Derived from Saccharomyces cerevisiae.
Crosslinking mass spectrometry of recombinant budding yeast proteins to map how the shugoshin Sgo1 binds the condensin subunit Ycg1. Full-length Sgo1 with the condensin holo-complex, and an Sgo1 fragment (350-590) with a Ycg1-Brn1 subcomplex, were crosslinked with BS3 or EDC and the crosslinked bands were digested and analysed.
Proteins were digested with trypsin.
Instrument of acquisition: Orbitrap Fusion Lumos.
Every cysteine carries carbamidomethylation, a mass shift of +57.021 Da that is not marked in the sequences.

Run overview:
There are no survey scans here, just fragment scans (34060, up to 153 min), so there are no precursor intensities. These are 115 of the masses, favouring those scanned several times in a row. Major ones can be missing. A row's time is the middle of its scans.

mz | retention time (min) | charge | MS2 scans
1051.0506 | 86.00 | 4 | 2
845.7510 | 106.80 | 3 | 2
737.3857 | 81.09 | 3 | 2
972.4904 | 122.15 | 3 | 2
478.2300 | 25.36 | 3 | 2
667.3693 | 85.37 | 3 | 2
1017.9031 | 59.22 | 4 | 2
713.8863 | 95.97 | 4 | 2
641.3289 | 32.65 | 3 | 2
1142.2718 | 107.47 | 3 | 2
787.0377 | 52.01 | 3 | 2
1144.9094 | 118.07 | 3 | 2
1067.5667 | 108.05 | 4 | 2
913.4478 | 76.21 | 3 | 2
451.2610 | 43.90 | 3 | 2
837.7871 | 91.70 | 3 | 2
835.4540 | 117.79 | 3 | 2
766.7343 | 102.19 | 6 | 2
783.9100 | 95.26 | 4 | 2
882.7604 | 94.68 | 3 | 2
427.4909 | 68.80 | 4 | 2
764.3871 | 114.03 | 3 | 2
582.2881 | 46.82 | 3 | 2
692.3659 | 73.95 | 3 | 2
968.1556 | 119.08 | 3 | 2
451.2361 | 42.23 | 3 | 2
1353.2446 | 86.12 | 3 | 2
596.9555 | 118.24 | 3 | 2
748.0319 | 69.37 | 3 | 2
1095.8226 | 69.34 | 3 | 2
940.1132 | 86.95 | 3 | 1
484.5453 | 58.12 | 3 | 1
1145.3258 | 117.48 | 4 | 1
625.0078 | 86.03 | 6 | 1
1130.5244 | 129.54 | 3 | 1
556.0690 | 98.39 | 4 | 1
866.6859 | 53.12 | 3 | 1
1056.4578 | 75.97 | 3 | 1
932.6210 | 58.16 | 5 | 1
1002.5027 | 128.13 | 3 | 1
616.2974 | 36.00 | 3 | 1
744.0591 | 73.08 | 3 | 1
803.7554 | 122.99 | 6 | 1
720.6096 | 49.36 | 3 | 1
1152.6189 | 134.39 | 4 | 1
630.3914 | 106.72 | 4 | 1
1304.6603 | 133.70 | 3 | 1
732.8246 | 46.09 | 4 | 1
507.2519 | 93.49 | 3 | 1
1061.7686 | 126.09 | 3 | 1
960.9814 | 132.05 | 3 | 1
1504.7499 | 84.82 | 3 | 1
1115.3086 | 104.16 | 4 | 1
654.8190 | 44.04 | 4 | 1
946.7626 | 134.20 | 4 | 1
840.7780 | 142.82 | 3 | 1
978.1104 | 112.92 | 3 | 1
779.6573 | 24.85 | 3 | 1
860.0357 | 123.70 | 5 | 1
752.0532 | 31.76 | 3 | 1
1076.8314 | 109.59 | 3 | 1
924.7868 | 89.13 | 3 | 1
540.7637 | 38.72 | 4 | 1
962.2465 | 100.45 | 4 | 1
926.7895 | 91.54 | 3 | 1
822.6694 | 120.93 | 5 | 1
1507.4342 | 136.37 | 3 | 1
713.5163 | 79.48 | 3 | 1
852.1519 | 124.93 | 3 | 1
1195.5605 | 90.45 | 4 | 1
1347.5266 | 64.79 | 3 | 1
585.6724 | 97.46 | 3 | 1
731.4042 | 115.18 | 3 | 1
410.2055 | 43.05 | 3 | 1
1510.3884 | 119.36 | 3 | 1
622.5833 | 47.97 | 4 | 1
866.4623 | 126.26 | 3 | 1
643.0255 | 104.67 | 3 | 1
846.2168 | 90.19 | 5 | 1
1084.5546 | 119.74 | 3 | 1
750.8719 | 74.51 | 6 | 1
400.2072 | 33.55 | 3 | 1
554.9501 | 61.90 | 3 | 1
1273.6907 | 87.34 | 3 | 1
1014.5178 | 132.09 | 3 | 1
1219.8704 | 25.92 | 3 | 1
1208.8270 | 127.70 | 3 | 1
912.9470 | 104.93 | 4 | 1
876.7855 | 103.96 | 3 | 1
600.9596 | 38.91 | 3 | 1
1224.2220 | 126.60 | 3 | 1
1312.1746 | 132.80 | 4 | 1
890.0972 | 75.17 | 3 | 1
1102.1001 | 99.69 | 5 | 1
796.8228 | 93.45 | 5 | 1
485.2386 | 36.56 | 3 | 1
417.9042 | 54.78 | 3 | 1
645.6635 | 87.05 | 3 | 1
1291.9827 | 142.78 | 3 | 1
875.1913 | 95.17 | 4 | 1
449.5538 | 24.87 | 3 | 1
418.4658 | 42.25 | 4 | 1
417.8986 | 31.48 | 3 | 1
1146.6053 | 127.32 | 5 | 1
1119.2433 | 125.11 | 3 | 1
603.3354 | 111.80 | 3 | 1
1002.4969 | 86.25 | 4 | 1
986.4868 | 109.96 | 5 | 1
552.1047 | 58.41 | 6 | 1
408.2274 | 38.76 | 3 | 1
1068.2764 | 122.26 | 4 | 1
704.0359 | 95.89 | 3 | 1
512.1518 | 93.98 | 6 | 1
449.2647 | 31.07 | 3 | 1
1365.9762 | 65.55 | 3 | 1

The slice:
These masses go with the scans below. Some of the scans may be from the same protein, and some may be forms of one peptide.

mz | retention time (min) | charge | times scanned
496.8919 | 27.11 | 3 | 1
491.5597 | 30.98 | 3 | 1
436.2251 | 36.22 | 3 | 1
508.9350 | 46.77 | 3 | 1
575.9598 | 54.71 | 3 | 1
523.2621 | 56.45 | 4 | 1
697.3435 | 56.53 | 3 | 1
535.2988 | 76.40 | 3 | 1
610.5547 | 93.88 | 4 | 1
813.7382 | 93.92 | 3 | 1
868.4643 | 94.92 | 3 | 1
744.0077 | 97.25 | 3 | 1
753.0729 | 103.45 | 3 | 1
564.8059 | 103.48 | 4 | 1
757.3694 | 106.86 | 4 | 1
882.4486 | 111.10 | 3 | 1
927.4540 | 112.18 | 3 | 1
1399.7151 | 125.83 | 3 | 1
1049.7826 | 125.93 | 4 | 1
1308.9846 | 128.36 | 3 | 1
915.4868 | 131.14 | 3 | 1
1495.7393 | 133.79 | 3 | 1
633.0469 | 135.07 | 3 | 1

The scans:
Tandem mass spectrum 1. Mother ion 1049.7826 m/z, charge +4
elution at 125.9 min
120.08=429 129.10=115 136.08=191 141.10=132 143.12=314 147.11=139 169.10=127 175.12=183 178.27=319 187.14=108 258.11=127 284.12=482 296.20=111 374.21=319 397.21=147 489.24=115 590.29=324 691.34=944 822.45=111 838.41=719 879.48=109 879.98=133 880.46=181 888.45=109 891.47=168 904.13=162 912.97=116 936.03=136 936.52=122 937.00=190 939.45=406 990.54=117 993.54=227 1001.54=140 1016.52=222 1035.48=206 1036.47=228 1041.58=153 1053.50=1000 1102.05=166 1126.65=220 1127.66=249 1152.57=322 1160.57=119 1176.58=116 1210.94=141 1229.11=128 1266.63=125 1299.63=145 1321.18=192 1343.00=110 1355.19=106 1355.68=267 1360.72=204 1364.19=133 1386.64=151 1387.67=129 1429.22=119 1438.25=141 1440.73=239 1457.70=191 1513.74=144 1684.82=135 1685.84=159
Interpreted peaks:
| m/z | ion |
|---|---|
| 175.12 | y1 +R |
| 374.21 | y3 +QA |
| 489.24 | y4 +D |
| 590.29 | y5 +T |
| 691.34 | y6 +T |
| 838.41 | y7 +F |
| 939.45 | y8 +T |
| 1053.50 | y9 +N |
| 1152.57 | y10 +V |
| 1299.63 | y11 +F |
| 1457.70 | y13 +AS |
| 1684.82 | y15 +NL |
| 1016.52 | y18++ +PHL |
| 1102.05 | y20++ +GN |
| 1266.63 | y23++ +TLD |
| 1035.48 | y9-H2O |
| 1036.47 | y9-NH3 |
| 1440.73 | b27-NH3++ |
| 143.12 | a2 |
| 141.10 | int PA-CO |
| 169.10 | int PA |
| 284.12 | int PAD |
| 397.21 | int LPAD |
| 120.08 | imm. F |
| 136.08 | imm. Y |
| 1685.84 | y15 M+1 |
Ranking:
1) GLPADLSYQLIHNELTLDGNPHLNLASFVNTFTTDQAR, probability 90%

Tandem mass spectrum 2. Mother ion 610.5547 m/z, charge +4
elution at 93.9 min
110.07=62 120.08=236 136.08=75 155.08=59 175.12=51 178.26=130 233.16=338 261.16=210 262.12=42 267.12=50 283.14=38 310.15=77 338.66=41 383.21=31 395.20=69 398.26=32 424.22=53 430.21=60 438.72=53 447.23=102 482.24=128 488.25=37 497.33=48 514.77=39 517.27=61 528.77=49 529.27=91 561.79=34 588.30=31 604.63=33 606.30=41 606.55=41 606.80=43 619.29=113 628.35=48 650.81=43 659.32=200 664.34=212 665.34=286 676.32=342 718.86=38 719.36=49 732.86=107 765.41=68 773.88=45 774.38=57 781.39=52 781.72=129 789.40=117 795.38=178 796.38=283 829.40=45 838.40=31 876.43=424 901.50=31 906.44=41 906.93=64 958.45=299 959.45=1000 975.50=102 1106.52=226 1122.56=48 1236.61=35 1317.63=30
Interpreted peaks:
| m/z | ion |
|---|---|
| 175.12 | y1 +R |
| 395.20 | y3 +GY |
| 482.24 | y4 +S |
| 619.29 | y5 +H |
| 310.15 | y5++ |
| 676.32 | y6 +G |
| 338.66 | y6++ |
| 789.40 | y7 +L |
| 876.43 | y8 +S |
| 438.72 | y8++ |
| 975.50 | y9 +V |
| 488.25 | y9++ |
| 1122.56 | y10 +F |
| 561.79 | y10++ |
| 1236.61 | y11 +N |
| 773.88 | y13++ +YF |
| 906.44 | y15++ +HQ |
| 604.63 | y15+++ |
| 781.39 | y20+++ |
| 155.08 | b2 +PG |
| 430.21 | b4 +FQ |
| 529.27 | b5 +V |
| 628.35 | b6 +V |
| 765.41 | b7 +H |
| 383.21 | b7++ |
| 447.23 | b8++ +Q |
| 528.77 | b9++ +Y |
| 1317.63 | b11 +FN |
| 659.32 | b11++ |
| 732.86 | b12++ +F |
| 829.40 | y14-NH3++ |
| 650.81 | b11-NH3++ |
| 606.30 | parent-NH3++++ |
| 262.12 | int FN |
| 110.07 | imm. H |
| 120.08 | imm. F |
| 136.08 | imm. Y |
| 606.55 | parent-NH3++++ M+1 |
| 606.80 | parent-NH3++++ M+2 |
| 774.38 | y13++ M+1 |
| 781.72 | y20+++ M+1 |
| 906.93 | y15++ M+1 |
Ranking:
1) PGFQVVHQYFNFVSLGHSGYR, probability 99%

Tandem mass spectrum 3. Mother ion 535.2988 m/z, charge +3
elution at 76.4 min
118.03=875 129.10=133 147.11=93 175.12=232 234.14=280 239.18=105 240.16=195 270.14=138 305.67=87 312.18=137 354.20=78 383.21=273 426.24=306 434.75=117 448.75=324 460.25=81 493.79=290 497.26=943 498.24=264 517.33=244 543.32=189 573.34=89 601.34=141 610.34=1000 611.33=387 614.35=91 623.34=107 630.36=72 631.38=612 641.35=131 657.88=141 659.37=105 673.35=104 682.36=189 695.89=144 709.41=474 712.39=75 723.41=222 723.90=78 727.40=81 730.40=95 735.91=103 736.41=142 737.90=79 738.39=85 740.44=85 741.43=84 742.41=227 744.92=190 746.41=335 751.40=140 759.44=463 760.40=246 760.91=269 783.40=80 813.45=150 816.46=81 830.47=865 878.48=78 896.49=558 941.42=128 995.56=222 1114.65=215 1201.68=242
Interpreted peaks:
| m/z | ion |
|---|---|
| 175.12 | y1 +R |
| 759.44 | y5 |
| 816.46 | y6 +G |
| 493.79 | y8++ +GL |
| 742.41 | y5-NH3 |
Ranking:
1) FGLTTPGLGWVLWR isolated at M+1, probability 45%

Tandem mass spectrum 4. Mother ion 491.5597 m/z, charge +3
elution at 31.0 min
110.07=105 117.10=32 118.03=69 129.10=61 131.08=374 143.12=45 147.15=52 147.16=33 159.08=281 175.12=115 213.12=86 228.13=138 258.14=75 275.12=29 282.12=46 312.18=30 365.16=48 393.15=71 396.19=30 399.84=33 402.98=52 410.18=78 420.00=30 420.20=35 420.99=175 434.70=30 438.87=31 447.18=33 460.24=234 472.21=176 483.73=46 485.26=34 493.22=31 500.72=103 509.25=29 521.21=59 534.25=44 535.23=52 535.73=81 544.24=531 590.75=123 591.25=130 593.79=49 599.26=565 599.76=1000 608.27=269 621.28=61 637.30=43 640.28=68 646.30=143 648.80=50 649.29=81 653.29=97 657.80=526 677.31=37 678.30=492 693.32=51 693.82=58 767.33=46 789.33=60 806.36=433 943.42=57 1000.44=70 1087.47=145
Interpreted peaks:
| m/z | ion |
|---|---|
| 175.12 | y1 +R |
| 420.20 | y3 +NM |
| 534.25 | y4 +N |
| 621.28 | y5 +S |
| 678.30 | y6 +G |
| 806.36 | y7 +Q |
| 943.42 | y8 +H |
| 472.21 | y8++ |
| 1000.44 | y9 +G |
| 500.72 | y9++ |
| 1087.47 | y10 +S |
| 544.24 | y10++ |
| 608.27 | y11++ +Q |
| 657.80 | y12++ +V |
| 438.87 | y12+++ |
| 693.32 | y13++ +A |
| 159.08 | b2 +SA |
| 258.14 | b3 +V |
| 789.33 | y7-NH3 |
| 535.23 | y10-H2O++ |
| 535.73 | y10-NH3++ |
| 599.26 | y11-H2O++ |
| 599.76 | y11-NH3++ |
| 648.80 | y12-H2O++ |
| 649.29 | y12-NH3++ |
| 131.08 | a2 |
| 228.13 | int VQ |
| 282.12 | int SGH |
| 410.18 | int QSGH |
| 110.07 | imm. H |
| 693.82 | y13++ M+1 |
Ranking:
1) SAVQSGHQGSNNMR, probability 99%

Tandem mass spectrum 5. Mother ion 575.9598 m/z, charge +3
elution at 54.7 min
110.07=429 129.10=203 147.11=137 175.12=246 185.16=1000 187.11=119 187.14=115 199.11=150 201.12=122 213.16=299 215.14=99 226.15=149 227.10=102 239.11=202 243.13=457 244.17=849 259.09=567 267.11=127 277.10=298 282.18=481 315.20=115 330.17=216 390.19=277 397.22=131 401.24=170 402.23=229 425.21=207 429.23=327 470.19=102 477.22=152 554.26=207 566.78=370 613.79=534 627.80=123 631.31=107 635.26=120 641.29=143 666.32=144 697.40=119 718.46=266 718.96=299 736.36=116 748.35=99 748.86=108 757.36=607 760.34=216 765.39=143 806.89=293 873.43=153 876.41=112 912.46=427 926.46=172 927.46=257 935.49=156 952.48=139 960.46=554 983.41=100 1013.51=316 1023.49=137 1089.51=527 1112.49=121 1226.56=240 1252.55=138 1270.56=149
Interpreted peaks:
| m/z | ion |
|---|---|
| 147.11 | y1 +K |
| 244.17 | y2 +P |
| 315.20 | y3 +A |
| 402.23 | y4 +S |
| 631.31 | y6 +ND |
| 760.34 | y7 +E |
| 873.43 | y8 +I |
| 960.46 | y9 +S |
| 1089.51 | y10 +E |
| 1226.56 | y11 +H |
| 613.79 | y11++ |
| 757.36 | y14++ +SSI |
| 806.89 | y15++ +V |
| 213.16 | b2 +IV |
| 129.10 | y1-H2O |
| 226.15 | y2-H2O |
| 748.35 | y14-H2O++ |
| 282.18 | b3-H2O |
| 185.16 | a2 |
| 187.11 | int VS |
| 201.12 | int SI |
| 215.14 | int IE-CO |
| 239.11 | int HE-CO |
| 243.13 | int IE |
| 267.11 | int HE |
| 330.17 | int ESI |
| 425.21 | int SSIH |
| 110.07 | imm. H |
| 748.86 | y14-H2O++ M+1 |
Ranking:
1) IVSSIHESIENDSAPK, probability 99%

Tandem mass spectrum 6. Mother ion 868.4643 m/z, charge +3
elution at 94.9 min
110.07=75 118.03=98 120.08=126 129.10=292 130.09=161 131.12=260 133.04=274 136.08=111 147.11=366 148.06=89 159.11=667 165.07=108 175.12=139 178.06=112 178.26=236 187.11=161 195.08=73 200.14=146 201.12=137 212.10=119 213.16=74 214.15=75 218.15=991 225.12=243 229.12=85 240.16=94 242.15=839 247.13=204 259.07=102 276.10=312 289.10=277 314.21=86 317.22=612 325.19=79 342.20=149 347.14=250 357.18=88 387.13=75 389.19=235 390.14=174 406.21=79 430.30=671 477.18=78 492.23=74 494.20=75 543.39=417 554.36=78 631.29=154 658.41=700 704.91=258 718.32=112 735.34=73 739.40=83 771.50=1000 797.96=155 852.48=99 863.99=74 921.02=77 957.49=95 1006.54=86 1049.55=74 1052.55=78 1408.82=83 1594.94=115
Interpreted peaks: no ion series assigned
Ranking: no confident match

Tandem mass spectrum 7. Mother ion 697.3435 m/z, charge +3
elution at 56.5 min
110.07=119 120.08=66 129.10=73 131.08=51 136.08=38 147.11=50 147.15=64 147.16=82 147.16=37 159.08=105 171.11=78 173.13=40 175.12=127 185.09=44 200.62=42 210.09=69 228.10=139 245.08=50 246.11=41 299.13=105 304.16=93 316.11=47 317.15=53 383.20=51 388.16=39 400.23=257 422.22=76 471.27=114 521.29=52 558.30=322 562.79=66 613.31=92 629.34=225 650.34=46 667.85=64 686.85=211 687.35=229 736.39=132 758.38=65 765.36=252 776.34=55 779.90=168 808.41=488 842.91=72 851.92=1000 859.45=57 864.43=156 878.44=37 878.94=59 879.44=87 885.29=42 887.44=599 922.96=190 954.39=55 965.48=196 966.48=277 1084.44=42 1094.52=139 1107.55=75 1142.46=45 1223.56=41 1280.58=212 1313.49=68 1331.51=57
Interpreted peaks:
| m/z | ion |
|---|---|
| 175.12 | y1 +R |
| 562.79 | y9++ |
| 613.31 | y10++ +T |
| 686.85 | y11++ +F |
| 736.39 | y12++ +V |
| 779.90 | y13++ +S |
| 808.41 | y14++ +G |
| 851.92 | y15++ +S |
| 887.44 | y16++ +A |
| 922.96 | y17++ +A |
| 966.48 | y18++ +S |
| 159.08 | b2 +AS |
| 246.11 | b3 +S |
| 317.15 | b4 +A |
| 1107.55 | y9-NH3 |
| 842.91 | y15-H2O++ |
| 878.44 | y16-H2O++ |
| 878.94 | y16-NH3++ |
| 228.10 | b3-H2O |
| 299.13 | b4-H2O |
| 131.08 | a2 |
| 185.09 | int PS |
| 110.07 | imm. H |
| 120.08 | imm. F |
| 687.35 | y11++ M+1 |
| 879.44 | y16-NH3++ M+1 |
Ranking:
1) ASSAASGSVFTPFNRPSHNR, probability 99%

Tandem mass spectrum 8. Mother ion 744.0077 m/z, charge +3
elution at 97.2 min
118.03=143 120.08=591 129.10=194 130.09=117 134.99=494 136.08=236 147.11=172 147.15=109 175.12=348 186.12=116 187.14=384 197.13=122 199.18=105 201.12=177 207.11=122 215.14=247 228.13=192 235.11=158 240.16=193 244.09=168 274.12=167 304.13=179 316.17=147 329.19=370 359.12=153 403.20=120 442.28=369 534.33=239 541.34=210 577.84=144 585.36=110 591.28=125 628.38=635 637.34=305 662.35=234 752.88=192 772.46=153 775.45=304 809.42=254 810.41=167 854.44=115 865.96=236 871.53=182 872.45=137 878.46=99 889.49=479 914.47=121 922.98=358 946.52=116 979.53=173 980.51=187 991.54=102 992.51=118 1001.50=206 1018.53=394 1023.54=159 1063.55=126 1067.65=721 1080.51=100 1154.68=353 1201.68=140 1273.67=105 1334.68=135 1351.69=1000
Interpreted peaks:
| m/z | ion |
|---|---|
| 175.12 | y1 +R |
| 329.19 | y3 +GP |
| 442.28 | y4 +L |
| 541.34 | y5 +V |
| 628.38 | y6 +S |
| 775.45 | y7 +F |
| 889.49 | y8 +N |
| 1018.53 | y9 +E |
| 872.45 | y8-NH3 |
| 1001.50 | y9-NH3 |
| 304.13 | b3-H2O |
| 591.28 | b6-H2O |
| 359.12 | int END |
| 120.08 | imm. F |
Ranking:
1) SSFSTVNENDMENFSVLGPR, probability 90%

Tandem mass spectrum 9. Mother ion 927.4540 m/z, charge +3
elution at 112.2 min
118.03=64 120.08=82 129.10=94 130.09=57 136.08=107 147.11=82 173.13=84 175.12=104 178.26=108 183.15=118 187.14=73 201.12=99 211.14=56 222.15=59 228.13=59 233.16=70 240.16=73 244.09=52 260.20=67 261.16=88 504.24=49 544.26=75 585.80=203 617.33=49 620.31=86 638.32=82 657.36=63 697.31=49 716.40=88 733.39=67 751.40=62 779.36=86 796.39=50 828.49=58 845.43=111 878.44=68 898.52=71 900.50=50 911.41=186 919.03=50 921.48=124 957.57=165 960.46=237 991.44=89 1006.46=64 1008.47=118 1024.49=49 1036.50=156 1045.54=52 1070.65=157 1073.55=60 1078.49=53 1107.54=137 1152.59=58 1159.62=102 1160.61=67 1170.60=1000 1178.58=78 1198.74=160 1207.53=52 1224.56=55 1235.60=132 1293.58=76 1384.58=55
Interpreted peaks:
| m/z | ion |
|---|---|
| 147.11 | y1 +K |
| 260.20 | y2 +I |
| 716.40 | y7 |
| 960.46 | y9 +DE |
| 1073.55 | y10 +I |
| 1170.60 | y11 +P |
| 585.80 | y11++ |
| 261.16 | b2 +IF |
| 504.24 | b4 +QD |
| 617.33 | b5 +L |
| 1008.47 | b8 +NNY |
| 1224.56 | b10 +SE |
| 1384.58 | b11 +C |
| 129.10 | y1-H2O |
| 130.09 | y1-NH3 |
| 1152.59 | y11-H2O |
| 1078.49 | b9-NH3 |
| 1207.53 | b10-NH3 |
| 233.16 | a2 |
| 183.15 | int IP-CO |
| 211.14 | int IP |
| 228.13 | int LN |
| 244.09 | int QD |
| 120.08 | imm. F |
| 136.08 | imm. Y |
Ranking:
1) IFQDLNNYSECLIPIDEGNAVDIK, probability 99%

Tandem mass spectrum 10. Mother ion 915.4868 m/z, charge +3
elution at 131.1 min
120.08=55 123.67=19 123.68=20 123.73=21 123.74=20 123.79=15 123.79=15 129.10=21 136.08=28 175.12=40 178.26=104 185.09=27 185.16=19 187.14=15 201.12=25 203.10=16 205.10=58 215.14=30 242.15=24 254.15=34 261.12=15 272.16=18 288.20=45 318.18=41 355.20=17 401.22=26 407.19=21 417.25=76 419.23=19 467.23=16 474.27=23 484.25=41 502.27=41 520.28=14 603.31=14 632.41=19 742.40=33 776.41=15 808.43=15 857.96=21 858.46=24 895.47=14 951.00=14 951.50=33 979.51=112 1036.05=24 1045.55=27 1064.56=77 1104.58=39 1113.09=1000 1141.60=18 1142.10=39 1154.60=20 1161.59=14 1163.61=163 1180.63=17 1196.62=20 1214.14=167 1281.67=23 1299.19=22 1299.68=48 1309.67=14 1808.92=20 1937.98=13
Interpreted peaks:
| m/z | ion |
|---|---|
| 175.12 | y1 +R |
| 288.20 | y2 +L |
| 417.25 | y3 +E |
| 603.31 | y5 +AD |
| 1045.55 | y9 |
| 808.43 | y13++ |
| 857.96 | y14++ +V |
| 951.00 | y15++ +W |
| 979.51 | y16++ +G |
| 1036.05 | y17++ +L |
| 1064.56 | y18++ +G |
| 1113.09 | y19++ +P |
| 1163.61 | y20++ +T |
| 1214.14 | y21++ +T |
| 1299.19 | y23++ +GL |
| 205.10 | b2 +FG |
| 318.18 | b3 +L |
| 419.23 | b4 +T |
| 520.28 | b5 +T |
| 1104.58 | y19-NH3++ |
| 1154.60 | y20-H2O++ |
| 401.22 | b4-H2O |
| 502.27 | b5-H2O |
| 185.09 | int TT-H2O |
| 187.14 | int LT-CO |
| 201.12 | int SL |
| 203.10 | int TT |
| 215.14 | int LT |
| 254.15 | int GLT-H2O |
| 272.16 | int GLT |
| 120.08 | imm. F |
| 858.46 | y14++ M+1 |
Ranking:
1) FGLTTPGLGWVLWRDESLLADELR, probability 99%

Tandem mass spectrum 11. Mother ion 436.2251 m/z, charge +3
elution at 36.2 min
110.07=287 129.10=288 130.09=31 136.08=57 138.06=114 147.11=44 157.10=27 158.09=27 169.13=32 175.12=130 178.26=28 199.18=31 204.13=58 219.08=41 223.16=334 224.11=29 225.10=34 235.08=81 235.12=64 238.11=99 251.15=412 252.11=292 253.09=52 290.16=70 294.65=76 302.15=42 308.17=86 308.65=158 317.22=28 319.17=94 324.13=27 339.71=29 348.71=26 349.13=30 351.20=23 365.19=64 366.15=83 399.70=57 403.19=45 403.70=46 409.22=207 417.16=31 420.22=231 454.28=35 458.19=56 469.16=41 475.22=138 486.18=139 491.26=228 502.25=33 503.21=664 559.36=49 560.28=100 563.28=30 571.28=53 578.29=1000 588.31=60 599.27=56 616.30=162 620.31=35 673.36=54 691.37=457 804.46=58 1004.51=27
Interpreted peaks:
| m/z | ion |
|---|---|
| 175.12 | y1 +R |
| 319.17 | y3 +GS |
| 420.22 | y4 +T |
| 491.26 | y5 +A |
| 578.29 | y6 +S |
| 691.37 | y7 +L |
| 804.46 | y8 +L |
| 252.11 | b2 +NH |
| 366.15 | b3 +N |
| 503.21 | b4 +H |
| 616.30 | b5 +L |
| 308.65 | b5++ |
| 365.19 | b6++ +L |
| 158.09 | y1-NH3 |
| 302.15 | y3-NH3 |
| 403.19 | y4-NH3 |
| 560.28 | y6-H2O |
| 673.36 | y7-H2O |
| 588.31 | y11-NH3++ |
| 235.08 | b2-NH3 |
| 349.13 | b3-NH3 |
| 486.18 | b4-NH3 |
| 599.27 | b5-NH3 |
| 399.70 | b7-H2O++ |
| 224.11 | a2 |
| 475.22 | a4 |
| 223.16 | int HL-CO |
| 251.15 | int HL |
| 502.25 | int HNHL |
| 110.07 | imm. H |
Ranking:
1) NHNHLLSATGSR, probability 99%

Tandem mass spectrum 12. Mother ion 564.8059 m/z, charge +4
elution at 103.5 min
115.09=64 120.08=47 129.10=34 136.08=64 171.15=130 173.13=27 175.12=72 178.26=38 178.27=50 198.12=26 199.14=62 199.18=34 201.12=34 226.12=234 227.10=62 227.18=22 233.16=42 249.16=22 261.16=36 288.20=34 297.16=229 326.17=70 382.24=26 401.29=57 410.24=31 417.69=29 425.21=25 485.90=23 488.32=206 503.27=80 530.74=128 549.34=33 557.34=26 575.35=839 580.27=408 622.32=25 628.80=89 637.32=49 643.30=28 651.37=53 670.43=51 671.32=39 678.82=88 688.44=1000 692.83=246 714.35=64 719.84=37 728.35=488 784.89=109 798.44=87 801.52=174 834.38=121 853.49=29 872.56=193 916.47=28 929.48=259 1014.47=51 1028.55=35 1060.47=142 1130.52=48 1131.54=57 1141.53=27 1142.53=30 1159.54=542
Interpreted peaks:
| m/z | ion |
|---|---|
| 175.12 | y1 +R |
| 288.20 | y2 +L |
| 401.29 | y3 +L |
| 488.32 | y4 +S |
| 575.35 | y5 +S |
| 688.44 | y6 +L |
| 801.52 | y7 +I |
| 872.56 | y8 +A |
| 549.34 | y10++ +PQ |
| 671.32 | b5 |
| 834.38 | b6 +Y |
| 417.69 | b6++ |
| 1060.47 | b8 +PE |
| 530.74 | b8++ |
| 1159.54 | b9 +V |
| 580.27 | b9++ |
| 628.80 | b10++ +P |
| 692.83 | b11++ +Q |
| 728.35 | b12++ +A |
| 485.90 | b12+++ |
| 784.89 | b13++ +I |
| 557.34 | y5-H2O |
| 670.43 | y6-H2O |
| 1141.53 | b9-H2O |
| 1142.53 | b9-NH3 |
| 719.84 | b12-NH3++ |
| 173.13 | int LS-CO |
| 198.12 | int PQ-CO |
| 199.18 | int IL-CO |
| 201.12 | int LS |
| 226.12 | int PQ |
| 227.10 | int PE |
| 227.18 | int IL |
| 297.16 | int PQA |
| 326.17 | int PEV |
| 410.24 | int PQAI |
| 622.32 | int PEVPQA |
| 120.08 | imm. F |
| 136.08 | imm. Y |
Ranking:
1) KFHEEYPEVPQAILSSLLR, probability 99%

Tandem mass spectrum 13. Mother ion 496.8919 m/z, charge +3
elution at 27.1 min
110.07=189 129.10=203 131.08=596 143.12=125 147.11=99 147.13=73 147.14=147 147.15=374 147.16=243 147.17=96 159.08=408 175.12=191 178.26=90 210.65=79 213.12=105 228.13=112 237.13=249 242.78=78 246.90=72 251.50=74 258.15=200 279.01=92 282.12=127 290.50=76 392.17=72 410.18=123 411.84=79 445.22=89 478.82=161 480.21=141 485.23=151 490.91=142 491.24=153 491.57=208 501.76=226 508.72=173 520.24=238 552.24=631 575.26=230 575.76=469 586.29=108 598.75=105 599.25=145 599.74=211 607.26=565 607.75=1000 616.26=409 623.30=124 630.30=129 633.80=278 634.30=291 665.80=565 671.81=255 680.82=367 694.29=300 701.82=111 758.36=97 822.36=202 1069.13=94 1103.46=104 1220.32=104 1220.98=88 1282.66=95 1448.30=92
Against scan 4, the neutral mass is about 16.00 Da heavier. Shared peaks include that scan's b2, b3 and y1. Shifted by that mass, divided by the ion's charge: scan 4's y6 to 694.29, y7 to 822.36, y8++ to 480.21, y9++ to 508.72, y10 to 1103.46.
Interpreted peaks:
| m/z | ion |
|---|---|
| 175.12 | y1 +R |
| 694.29 | y6 |
| 822.36 | y7 +Q |
| 480.21 | y8++ +H |
| 508.72 | y9++ +G |
| 1103.46 | y10 +S |
| 552.24 | y10++ |
| 616.26 | y11++ +Q |
| 665.80 | y12++ +V |
| 159.08 | b2 +SA |
| 258.15 | b3 +V |
| 630.30 | y6-CH4SO |
| 758.36 | y7-CH4SO |
| 520.24 | y10-CH4SO++ |
| 607.26 | y11-H2O++ |
| 607.75 | y11-NH3++ |
| 633.80 | y12-CH4SO++ |
| 575.26 | b12-H2O++ |
| 131.08 | a2 |
| 228.13 | int VQ |
| 282.12 | int SGH |
| 410.18 | int QSGH |
| 110.07 | imm. H |
| 634.30 | y12-CH4SO++ M+1 |
Ranking:
1) SAVQSGHQGSNNM[Oxidation]R, probability 95%

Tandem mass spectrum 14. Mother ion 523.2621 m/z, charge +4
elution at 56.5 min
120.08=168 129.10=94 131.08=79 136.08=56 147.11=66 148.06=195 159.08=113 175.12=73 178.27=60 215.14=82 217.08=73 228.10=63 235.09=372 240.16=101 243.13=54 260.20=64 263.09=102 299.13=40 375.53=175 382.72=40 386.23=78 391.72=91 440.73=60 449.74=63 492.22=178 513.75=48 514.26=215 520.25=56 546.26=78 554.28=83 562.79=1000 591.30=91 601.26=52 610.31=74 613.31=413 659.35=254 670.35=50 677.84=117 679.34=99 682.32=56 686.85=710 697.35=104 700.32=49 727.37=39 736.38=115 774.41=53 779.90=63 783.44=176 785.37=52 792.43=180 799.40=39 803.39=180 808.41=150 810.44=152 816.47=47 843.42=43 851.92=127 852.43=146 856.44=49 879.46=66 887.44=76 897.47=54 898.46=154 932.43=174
The same neutral mass as scan 7, in a different charge state and at about the same time. Recurring here: scan 7's y9++, y10++, y11++, y12++, y13++, y14++, y15++ and y16++.
Interpreted peaks:
| m/z | ion |
|---|---|
| 175.12 | y1 +R |
| 610.31 | y5 |
| 440.73 | y7++ +NR |
| 514.26 | y8++ +F |
| 562.79 | y9++ +P |
| 375.53 | y9+++ |
| 613.31 | y10++ +T |
| 686.85 | y11++ +F |
| 736.38 | y12++ +V |
| 779.90 | y13++ +S |
| 808.41 | y14++ +G |
| 851.92 | y15++ +S |
| 887.44 | y16++ +A |
| 159.08 | b2 +AS |
| 554.28 | y9-NH3++ |
| 677.84 | y11-H2O++ |
| 727.37 | y12-H2O++ |
| 799.40 | y14-H2O++ |
| 843.42 | y15-NH3++ |
| 228.10 | b3-H2O |
| 299.13 | b4-H2O |
| 601.26 | b8-H2O |
| 700.32 | b9-H2O |
| 131.08 | a2 |
| 120.08 | imm. F |
| 852.43 | y15++ M+1 |
Ranking:
1) ASSAASGSVFTPFNRPSHNR, probability 99%

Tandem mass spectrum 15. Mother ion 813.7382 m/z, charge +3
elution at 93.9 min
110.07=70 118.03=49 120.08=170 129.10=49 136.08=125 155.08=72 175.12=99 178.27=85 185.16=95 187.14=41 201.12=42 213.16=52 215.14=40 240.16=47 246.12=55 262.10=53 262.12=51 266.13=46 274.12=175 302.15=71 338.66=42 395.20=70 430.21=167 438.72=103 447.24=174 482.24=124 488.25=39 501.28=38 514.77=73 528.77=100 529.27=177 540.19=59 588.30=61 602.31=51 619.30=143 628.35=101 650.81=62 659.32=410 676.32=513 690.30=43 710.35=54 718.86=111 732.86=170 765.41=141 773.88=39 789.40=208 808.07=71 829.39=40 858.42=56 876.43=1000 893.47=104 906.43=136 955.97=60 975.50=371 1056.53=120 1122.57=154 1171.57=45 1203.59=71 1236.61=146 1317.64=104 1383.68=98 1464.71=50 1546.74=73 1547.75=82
The same neutral mass as scan 2, in a different charge state and at about the same time. The peaks in common include scan 2's y8, y8++, y9, y9++, y10, y11, y13++ and y15++.
Interpreted peaks:
| m/z | ion |
|---|---|
| 175.12 | y1 +R |
| 395.20 | y3 +GY |
| 482.24 | y4 +S |
| 619.30 | y5 +H |
| 676.32 | y6 +G |
| 338.66 | y6++ |
| 789.40 | y7 +L |
| 876.43 | y8 +S |
| 438.72 | y8++ |
| 975.50 | y9 +V |
| 488.25 | y9++ |
| 1122.57 | y10 +F |
| 1236.61 | y11 +N |
| 1383.68 | y12 +F |
| 1546.74 | y13 +Y |
| 773.88 | y13++ |
| 906.43 | y15++ +HQ |
| 955.97 | y16++ +V |
| 1171.57 | y20++ |
| 155.08 | b2 +PG |
| 302.15 | b3 +F |
| 430.21 | b4 +Q |
| 529.27 | b5 +V |
| 628.35 | b6 +V |
| 765.41 | b7 +H |
| 893.47 | b8 +Q |
| 447.24 | b8++ |
| 1056.53 | b9 +Y |
| 528.77 | b9++ |
| 1203.59 | b10 +F |
| 602.31 | b10++ |
| 1317.64 | b11 +N |
| 659.32 | b11++ |
| 1464.71 | b12 +F |
| 732.86 | b12++ |
| 858.42 | y8-H2O |
| 829.39 | y14-NH3++ |
| 650.81 | b11-NH3++ |
| 501.28 | a5 |
| 808.07 | parent-NH3+++ |
| 201.12 | int SL |
| 262.12 | int FN |
| 266.13 | int HQ |
| 110.07 | imm. H |
| 120.08 | imm. F |
| 136.08 | imm. Y |
| 1547.75 | y13 M+1 |
Ranking:
1) PGFQVVHQYFNFVSLGHSGYR, probability 99%

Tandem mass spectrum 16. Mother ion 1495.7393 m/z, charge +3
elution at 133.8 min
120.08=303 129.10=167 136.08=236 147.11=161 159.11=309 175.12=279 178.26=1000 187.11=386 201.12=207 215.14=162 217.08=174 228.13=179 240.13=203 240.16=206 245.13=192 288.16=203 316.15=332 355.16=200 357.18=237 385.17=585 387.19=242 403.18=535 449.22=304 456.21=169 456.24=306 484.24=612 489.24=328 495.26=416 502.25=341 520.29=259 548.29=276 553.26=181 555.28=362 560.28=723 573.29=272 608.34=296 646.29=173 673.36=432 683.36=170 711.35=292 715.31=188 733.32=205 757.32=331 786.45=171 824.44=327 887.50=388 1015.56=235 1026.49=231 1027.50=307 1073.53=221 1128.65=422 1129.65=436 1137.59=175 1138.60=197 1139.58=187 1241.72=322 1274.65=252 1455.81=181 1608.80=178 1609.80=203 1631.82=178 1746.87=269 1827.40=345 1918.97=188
Interpreted peaks:
| m/z | ion |
|---|---|
| 147.11 | y1 +K |
| 495.26 | y4 +NFS |
| 608.34 | y5 +I |
| 1137.59 | y10 |
| 1274.65 | y11 +H |
| 1746.87 | y15 |
| 187.11 | b2 +SV |
| 288.16 | b3 +T |
| 403.18 | b4 +D |
| 502.25 | b5 +V |
| 573.29 | b6 +A |
| 733.32 | b7 +C |
| 129.10 | y1-H2O |
| 1631.82 | y14-H2O |
| 1073.53 | y19-H2O++ |
| 385.17 | b4-H2O |
| 484.24 | b5-H2O |
| 555.28 | b6-H2O |
| 715.31 | b7-H2O |
| 159.11 | a2 |
| 316.15 | int VTD |
| 387.19 | int TDVA |
| 449.22 | int PFFG |
| 548.29 | int PFFGV |
| 711.35 | int PFFGVY |
| 120.08 | imm. F |
| 136.08 | imm. Y |
| 1138.60 | y10 M+1 |
Ranking:
1) SVTDVACVPFFGVYLSDLTFTFVGNPDFLHNSTNIINFSK isolated at M+2, probability 90%

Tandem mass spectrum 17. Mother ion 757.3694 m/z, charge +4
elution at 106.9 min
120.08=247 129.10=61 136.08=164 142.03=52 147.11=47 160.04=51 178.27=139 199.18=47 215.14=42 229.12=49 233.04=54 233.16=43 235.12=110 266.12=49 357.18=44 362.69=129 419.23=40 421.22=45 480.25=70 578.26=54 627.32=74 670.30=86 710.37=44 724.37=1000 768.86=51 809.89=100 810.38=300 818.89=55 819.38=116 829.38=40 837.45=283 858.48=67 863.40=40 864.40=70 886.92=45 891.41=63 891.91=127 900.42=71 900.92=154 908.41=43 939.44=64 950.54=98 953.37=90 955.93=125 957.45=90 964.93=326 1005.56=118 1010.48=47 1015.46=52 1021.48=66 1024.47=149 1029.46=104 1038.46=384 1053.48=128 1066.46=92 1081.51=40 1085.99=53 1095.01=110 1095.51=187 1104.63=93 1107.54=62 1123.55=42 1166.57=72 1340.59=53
Interpreted peaks:
| m/z | ion |
|---|---|
| 147.11 | y1 +K |
| 480.25 | y4 +GFE |
| 627.32 | y5 +F |
| 724.37 | y6 +P |
| 362.69 | y6++ |
| 837.45 | y7 +I |
| 419.23 | y7++ |
| 950.54 | y8 +I |
| 235.12 | b2 +HP |
| 953.37 | b8 |
| 1066.46 | b9 +I |
| 864.40 | b16++ |
| 964.93 | b19++ +SGG |
| 1038.46 | b20++ +F |
| 1095.01 | b21++ +I |
| 129.10 | y1-H2O |
| 955.93 | b19-H2O++ |
| 1029.46 | b20-H2O++ |
| 1085.99 | b21-H2O++ |
| 229.12 | int DI |
| 578.26 | int PFGFE |
| 120.08 | imm. F |
| 1095.51 | b21++ M+1 |
Ranking:
1) HPDWSNTDIPIHADGASGGFIIPFGFEK isolated at M+1, probability 90%

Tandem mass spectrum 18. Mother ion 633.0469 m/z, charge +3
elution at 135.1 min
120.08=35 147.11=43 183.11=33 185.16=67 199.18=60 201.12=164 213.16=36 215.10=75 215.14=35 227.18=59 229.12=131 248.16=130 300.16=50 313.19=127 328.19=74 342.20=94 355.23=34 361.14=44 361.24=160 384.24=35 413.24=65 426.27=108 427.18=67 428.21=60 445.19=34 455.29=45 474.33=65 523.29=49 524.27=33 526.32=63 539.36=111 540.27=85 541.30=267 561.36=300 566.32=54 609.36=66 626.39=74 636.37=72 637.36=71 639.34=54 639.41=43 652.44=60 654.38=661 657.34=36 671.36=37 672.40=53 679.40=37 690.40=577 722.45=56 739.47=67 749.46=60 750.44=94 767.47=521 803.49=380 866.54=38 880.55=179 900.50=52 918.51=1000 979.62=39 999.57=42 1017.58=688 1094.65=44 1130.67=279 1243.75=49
Interpreted peaks:
| m/z | ion |
|---|---|
| 147.11 | y1 +K |
| 248.16 | y2 +T |
| 361.24 | y3 +L |
| 474.33 | y4 +I |
| 561.36 | y5 +S |
| 690.40 | y6 +E |
| 803.49 | y7 +I |
| 918.51 | y8 +D |
| 1017.58 | y9 +V |
| 1130.67 | y10 +I |
| 1243.75 | y11 +L |
| 229.12 | b2 +LD |
| 342.20 | b3 +L |
| 413.24 | b4 +A |
| 541.30 | b5 +Q |
| 654.38 | b6 +L |
| 767.47 | b7 +L |
| 880.55 | b8 +I |
| 979.62 | b9 +V |
| 1094.65 | b10 +D |
| 672.40 | y6-H2O |
| 900.50 | y8-H2O |
| 999.57 | y9-H2O |
| 523.29 | b5-H2O |
| 524.27 | b5-NH3 |
| 636.37 | b6-H2O |
| 637.36 | b6-NH3 |
| 749.46 | b7-H2O |
| 750.44 | b7-NH3 |
| 201.12 | a2 |
| 626.39 | a6 |
| 739.47 | a7 |
| 185.16 | int IV-CO |
| 199.18 | int LL-CO |
| 213.16 | int IV |
| 215.10 | int VD |
| 215.14 | int LT |
| 227.18 | int LL |
| 300.16 | int DLA |
| 313.19 | int LAQ |
| 328.19 | int IVD |
| 355.23 | int QLL |
| 426.27 | int LAQL |
| 428.21 | int DLAQ |
| 445.19 | int DIES |
Ranking:
1) LDLAQLLIVDIESILTK, probability 99%

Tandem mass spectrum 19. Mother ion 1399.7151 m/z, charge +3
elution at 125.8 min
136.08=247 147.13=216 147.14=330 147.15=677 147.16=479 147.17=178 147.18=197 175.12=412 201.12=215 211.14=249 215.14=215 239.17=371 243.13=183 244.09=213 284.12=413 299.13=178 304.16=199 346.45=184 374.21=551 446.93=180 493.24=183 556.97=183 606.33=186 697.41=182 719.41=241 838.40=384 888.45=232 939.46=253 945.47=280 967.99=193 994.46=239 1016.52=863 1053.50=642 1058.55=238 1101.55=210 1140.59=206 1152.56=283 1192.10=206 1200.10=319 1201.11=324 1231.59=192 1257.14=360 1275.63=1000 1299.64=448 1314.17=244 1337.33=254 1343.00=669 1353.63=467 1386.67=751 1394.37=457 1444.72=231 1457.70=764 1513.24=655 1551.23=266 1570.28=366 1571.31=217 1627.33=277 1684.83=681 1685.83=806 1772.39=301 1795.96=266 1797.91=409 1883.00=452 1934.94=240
Interpreted peaks:
| m/z | ion |
|---|---|
| 175.12 | y1 +R |
| 374.21 | y3 +QA |
| 838.40 | y7 |
| 939.46 | y8 +T |
| 1053.50 | y9 +N |
| 1152.56 | y10 +V |
| 1299.64 | y11 +F |
| 1386.67 | y12 +S |
| 1457.70 | y13 +A |
| 1684.83 | y15 +NL |
| 1797.91 | y16 +L |
| 967.99 | y17++ +H |
| 1016.52 | y18++ +P |
| 1444.72 | y26++ |
| 1513.24 | y27++ +H |
| 945.47 | b9 |
| 1058.55 | b10 +L |
| 1200.10 | b22++ |
| 1314.17 | y24-H2O++ |
| 201.12 | int LS |
| 211.14 | int LP |
| 215.14 | int LT |
| 243.13 | int EL |
| 244.09 | int NE |
| 284.12 | int PAD |
| 136.08 | imm. Y |
| 1685.83 | y15 M+1 |
Ranking:
1) GLPADLSYQLIHNELTLDGNPHLNLASFVNTFTTDQAR isolated at M+1, probability 70%
2) GLPADLSYQLIHNELTLDGN[Deamidated]PHLNLASFVNTFTTDQAR, probability 10%
3) GLPADLSYQLIHN[Deamidated]ELTLDGNPHLNLASFVNTFTTDQAR, probability 10%
The extra dalton could be deamidation or an isotope peak.

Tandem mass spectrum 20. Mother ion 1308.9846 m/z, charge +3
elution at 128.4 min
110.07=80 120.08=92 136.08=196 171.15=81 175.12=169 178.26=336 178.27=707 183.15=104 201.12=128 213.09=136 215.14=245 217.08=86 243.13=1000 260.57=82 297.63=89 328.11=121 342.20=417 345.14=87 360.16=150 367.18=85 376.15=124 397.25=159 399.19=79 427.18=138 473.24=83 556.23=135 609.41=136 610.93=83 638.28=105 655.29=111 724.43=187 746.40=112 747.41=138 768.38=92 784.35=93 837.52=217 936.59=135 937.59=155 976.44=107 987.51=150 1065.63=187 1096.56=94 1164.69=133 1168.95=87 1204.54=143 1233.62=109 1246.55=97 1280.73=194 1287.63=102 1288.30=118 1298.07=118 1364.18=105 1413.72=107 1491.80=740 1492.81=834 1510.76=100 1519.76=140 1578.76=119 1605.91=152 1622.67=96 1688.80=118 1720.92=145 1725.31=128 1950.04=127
Interpreted peaks:
| m/z | ion |
|---|---|
| 397.25 | y3 +HLK |
| 609.41 | y5 +LV |
| 724.43 | y6 +D |
| 837.52 | y7 +I |
| 936.59 | y8 +V |
| 1065.63 | y9 +E |
| 1164.69 | y10 +V |
| 1491.80 | y13 +PDD |
| 746.40 | y13++ |
| 1096.56 | y19++ |
| 1413.72 | y25++ |
| 1519.76 | y27++ +PD |
| 243.13 | b2 +IE |
| 342.20 | b3 +V |
| 1510.76 | y27-H2O++ |
| 215.14 | a2 |
| 328.11 | int PDD |
| 360.16 | int PDF |
| 427.18 | int PDDV |
| 473.24 | int PDFI |
| 556.23 | int PDDVE |
| 655.29 | int PDDVEV |
| 110.07 | imm. H |
| 120.08 | imm. F |
| 937.59 | y8 M+1 |
| 1492.81 | y13 M+1 |
Ranking:
1) IEVVDDTNPDFITADSELTQ[Deamidated]DLPDDVEVIDLVHLK isolated at M+1, probability 45%
2) IEVVDDTNPDFITADSELTQDLPDDVEVIDLVHLK isolated at M+2, probability 40%
The extra dalton could be deamidation or an isotope peak.

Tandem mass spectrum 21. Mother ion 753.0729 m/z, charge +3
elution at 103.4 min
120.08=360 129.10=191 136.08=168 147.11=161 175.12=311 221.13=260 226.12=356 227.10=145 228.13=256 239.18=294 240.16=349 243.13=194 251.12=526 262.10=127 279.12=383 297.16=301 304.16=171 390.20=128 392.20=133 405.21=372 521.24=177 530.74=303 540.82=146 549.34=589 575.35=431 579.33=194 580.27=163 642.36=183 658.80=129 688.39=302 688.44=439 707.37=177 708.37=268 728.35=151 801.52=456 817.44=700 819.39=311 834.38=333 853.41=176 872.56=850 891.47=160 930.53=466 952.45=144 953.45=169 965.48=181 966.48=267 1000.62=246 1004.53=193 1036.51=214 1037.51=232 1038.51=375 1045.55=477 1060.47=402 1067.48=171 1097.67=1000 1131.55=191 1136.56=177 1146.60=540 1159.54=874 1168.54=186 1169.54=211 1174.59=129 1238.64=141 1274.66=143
Interpreted peaks:
| m/z | ion |
|---|---|
| 175.12 | y1 +R |
| 575.35 | y5 |
| 688.44 | y6 +L |
| 801.52 | y7 +I |
| 872.56 | y8 +A |
| 1000.62 | y9 +Q |
| 1097.67 | y10 +P |
| 549.34 | y10++ |
| 834.38 | b6 |
| 1060.47 | b8 +PE |
| 530.74 | b8++ |
| 1159.54 | b9 +V |
| 580.27 | b9++ |
| 728.35 | b12++ +PQA |
| 540.82 | y10-NH3++ |
| 1131.55 | a9 |
| 297.16 | int PQA |
| 120.08 | imm. F |
| 136.08 | imm. Y |
Ranking:
1) KFHEEYPEVPQAILSSLLR isolated at M+1, probability 99%

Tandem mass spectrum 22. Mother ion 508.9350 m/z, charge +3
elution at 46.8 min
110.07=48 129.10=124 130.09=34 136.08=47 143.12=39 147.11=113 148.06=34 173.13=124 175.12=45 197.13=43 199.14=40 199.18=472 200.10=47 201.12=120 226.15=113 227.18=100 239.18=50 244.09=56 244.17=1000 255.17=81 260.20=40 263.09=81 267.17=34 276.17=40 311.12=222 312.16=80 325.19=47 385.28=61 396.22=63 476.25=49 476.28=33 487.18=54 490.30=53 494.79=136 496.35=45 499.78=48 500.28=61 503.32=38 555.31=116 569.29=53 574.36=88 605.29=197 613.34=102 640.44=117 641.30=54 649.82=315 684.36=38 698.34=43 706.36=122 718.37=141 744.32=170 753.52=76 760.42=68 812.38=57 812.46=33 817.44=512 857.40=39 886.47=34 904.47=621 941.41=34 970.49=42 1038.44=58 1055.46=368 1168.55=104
Interpreted peaks:
| m/z | ion |
|---|---|
| 147.11 | y1 +K |
| 244.17 | y2 +P |
| 555.31 | y5 +PVD |
| 684.36 | y6 +E |
| 812.46 | y7 +K |
| 649.82 | y11++ |
| 706.36 | y12++ +I |
| 227.18 | b2 +LI |
| 970.49 | b8 |
| 129.10 | y1-H2O |
| 130.09 | y1-NH3 |
| 226.15 | y2-H2O |
| 641.30 | y11-NH3++ |
| 199.18 | a2 |
| 312.16 | int PVD |
| 487.18 | int NENE |
Ranking:
1) LINENEKEPVDPK, probability 99%

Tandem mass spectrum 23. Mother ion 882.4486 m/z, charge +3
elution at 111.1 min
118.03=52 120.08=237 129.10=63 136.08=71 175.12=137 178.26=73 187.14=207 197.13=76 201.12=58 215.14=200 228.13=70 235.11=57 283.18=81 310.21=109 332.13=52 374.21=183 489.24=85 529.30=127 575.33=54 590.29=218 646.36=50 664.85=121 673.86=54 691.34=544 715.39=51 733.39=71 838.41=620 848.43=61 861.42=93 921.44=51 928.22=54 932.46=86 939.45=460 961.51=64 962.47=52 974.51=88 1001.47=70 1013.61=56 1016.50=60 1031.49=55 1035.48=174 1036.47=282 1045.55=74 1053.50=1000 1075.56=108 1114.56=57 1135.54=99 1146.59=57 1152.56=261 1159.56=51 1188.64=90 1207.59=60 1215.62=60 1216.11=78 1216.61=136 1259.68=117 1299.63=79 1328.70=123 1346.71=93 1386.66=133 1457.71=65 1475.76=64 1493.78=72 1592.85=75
Relative to scan 1, this peptide measures about 1550.78 Da lighter. The peaks in common include that scan's y5, y6, y7, y8, y9, y10, y11 and y13.
Interpreted peaks:
| m/z | ion |
|---|---|
| 175.12 | y1 +R |
| 374.21 | y3 +QA |
| 489.24 | y4 +D |
| 590.29 | y5 +T |
| 691.34 | y6 +T |
| 838.41 | y7 +F |
| 939.45 | y8 +T |
| 1053.50 | y9 +N |
| 1152.56 | y10 +V |
| 1299.63 | y11 +F |
| 1386.66 | y12 +S |
| 1457.71 | y13 +A |
| 1159.56 | y21++ |
| 1216.11 | y22++ +L |
| 215.14 | b2 +LT |
| 848.43 | b8 |
| 961.51 | b9 +L |
| 1075.56 | b10 +N |
| 1188.64 | b11 +L |
| 1259.68 | b12 +A |
| 1346.71 | b13 +S |
| 673.86 | b13++ |
| 1493.78 | b14 +F |
| 1592.85 | b15 +V |
| 921.44 | y8-H2O |
| 1035.48 | y9-H2O |
| 1036.47 | y9-NH3 |
| 1135.54 | y10-NH3 |
| 1207.59 | y22-NH3++ |
| 197.13 | b2-H2O |
| 310.21 | b3-H2O |
| 1328.70 | b13-H2O |
| 664.85 | b13-H2O++ |
| 1475.76 | b14-H2O |
| 187.14 | a2 |
| 228.13 | int LN |
| 235.11 | int SF |
| 575.33 | int PHLNL |
| 646.36 | int PHLNLA |
| 120.08 | imm. F |
| 1216.61 | y22++ M+1 |
Ranking:
1) LTLDGNPHLNLASFVNTFTTDQAR, probability 99%

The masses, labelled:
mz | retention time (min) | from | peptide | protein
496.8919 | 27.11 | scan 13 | SAVQSGHQGSNNM[Oxidation]R | GAD1
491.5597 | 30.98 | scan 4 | SAVQSGHQGSNNMR | GAD1
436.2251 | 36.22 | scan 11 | NHNHLLSATGSR | NPR2
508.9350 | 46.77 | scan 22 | LINENEKEPVDPK | CDC25
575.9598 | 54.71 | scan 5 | IVSSIHESIENDSAPK | GAD1
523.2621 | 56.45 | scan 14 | ASSAASGSVFTPFNRPSHNR | CDC25
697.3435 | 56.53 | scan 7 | ASSAASGSVFTPFNRPSHNR | CDC25
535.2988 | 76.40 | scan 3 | FGLTTPGLGWVLWR isolated at M+1 (only a guess) | GAD1, if the peptide is right
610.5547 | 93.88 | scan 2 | PGFQVVHQYFNFVSLGHSGYR | GAD1
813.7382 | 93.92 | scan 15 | PGFQVVHQYFNFVSLGHSGYR | GAD1
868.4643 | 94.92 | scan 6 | unknown | -
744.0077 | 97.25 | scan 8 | SSFSTVNENDMENFSVLGPR | CDC25
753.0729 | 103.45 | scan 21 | KFHEEYPEVPQAILSSLLR isolated at M+1 | GAD1
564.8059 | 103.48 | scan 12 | KFHEEYPEVPQAILSSLLR | GAD1
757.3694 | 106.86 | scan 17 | HPDWSNTDIPIHADGASGGFIIPFGFEK isolated at M+1 | GAD1
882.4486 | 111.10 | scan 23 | LTLDGNPHLNLASFVNTFTTDQAR | GAD1
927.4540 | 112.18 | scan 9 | IFQDLNNYSECLIPIDEGNAVDIK | NPR2
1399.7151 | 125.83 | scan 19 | GLPADLSYQLIHNELTLDGNPHLNLASFVNTFTTDQAR isolated at M+1 (uncertain) | GAD1
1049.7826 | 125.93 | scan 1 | GLPADLSYQLIHNELTLDGNPHLNLASFVNTFTTDQAR | GAD1
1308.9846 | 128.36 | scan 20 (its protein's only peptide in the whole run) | IEVVDDTNPDFITADSELTQ[Deamidated]DLPDDVEVIDLVHLK isolated at M+1 (uncertain) | SDS22 (rests on one peptide)
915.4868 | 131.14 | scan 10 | FGLTTPGLGWVLWRDESLLADELR | GAD1
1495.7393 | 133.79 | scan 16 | SVTDVACVPFFGVYLSDLTFTFVGNPDFLHNSTNIINFSK isolated at M+2 | CDC25
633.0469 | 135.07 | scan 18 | LDLAQLLIVDIESILTK | GAD1

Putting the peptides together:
- Scans 1, 2, 4, 5, 10, 12, 13, 15, 17, 18, 19, 21 and 23: 9 peptides of Glutamate decarboxylase (GAD1, Q04792). These scans cover residues 36-49, 66-103, 264-291, 319-342, 362-382, 411-426, 452-470 and 504-520 of its 585 residues. Scan 3 may belong here too.
- Scans 7, 8, 14, 16 and 22: 4 peptides of Cell division control protein 25 (CDC25, P04821). These scans cover residues 608-627, 778-797, 1246-1258 and 1449-1488 of its 1589 residues.
- Scans 9 and 11: 2 peptides of Nitrogen permease regulator 2 (NPR2, P39923). These scans cover residues 204-227 and 521-532 of its 615 residues.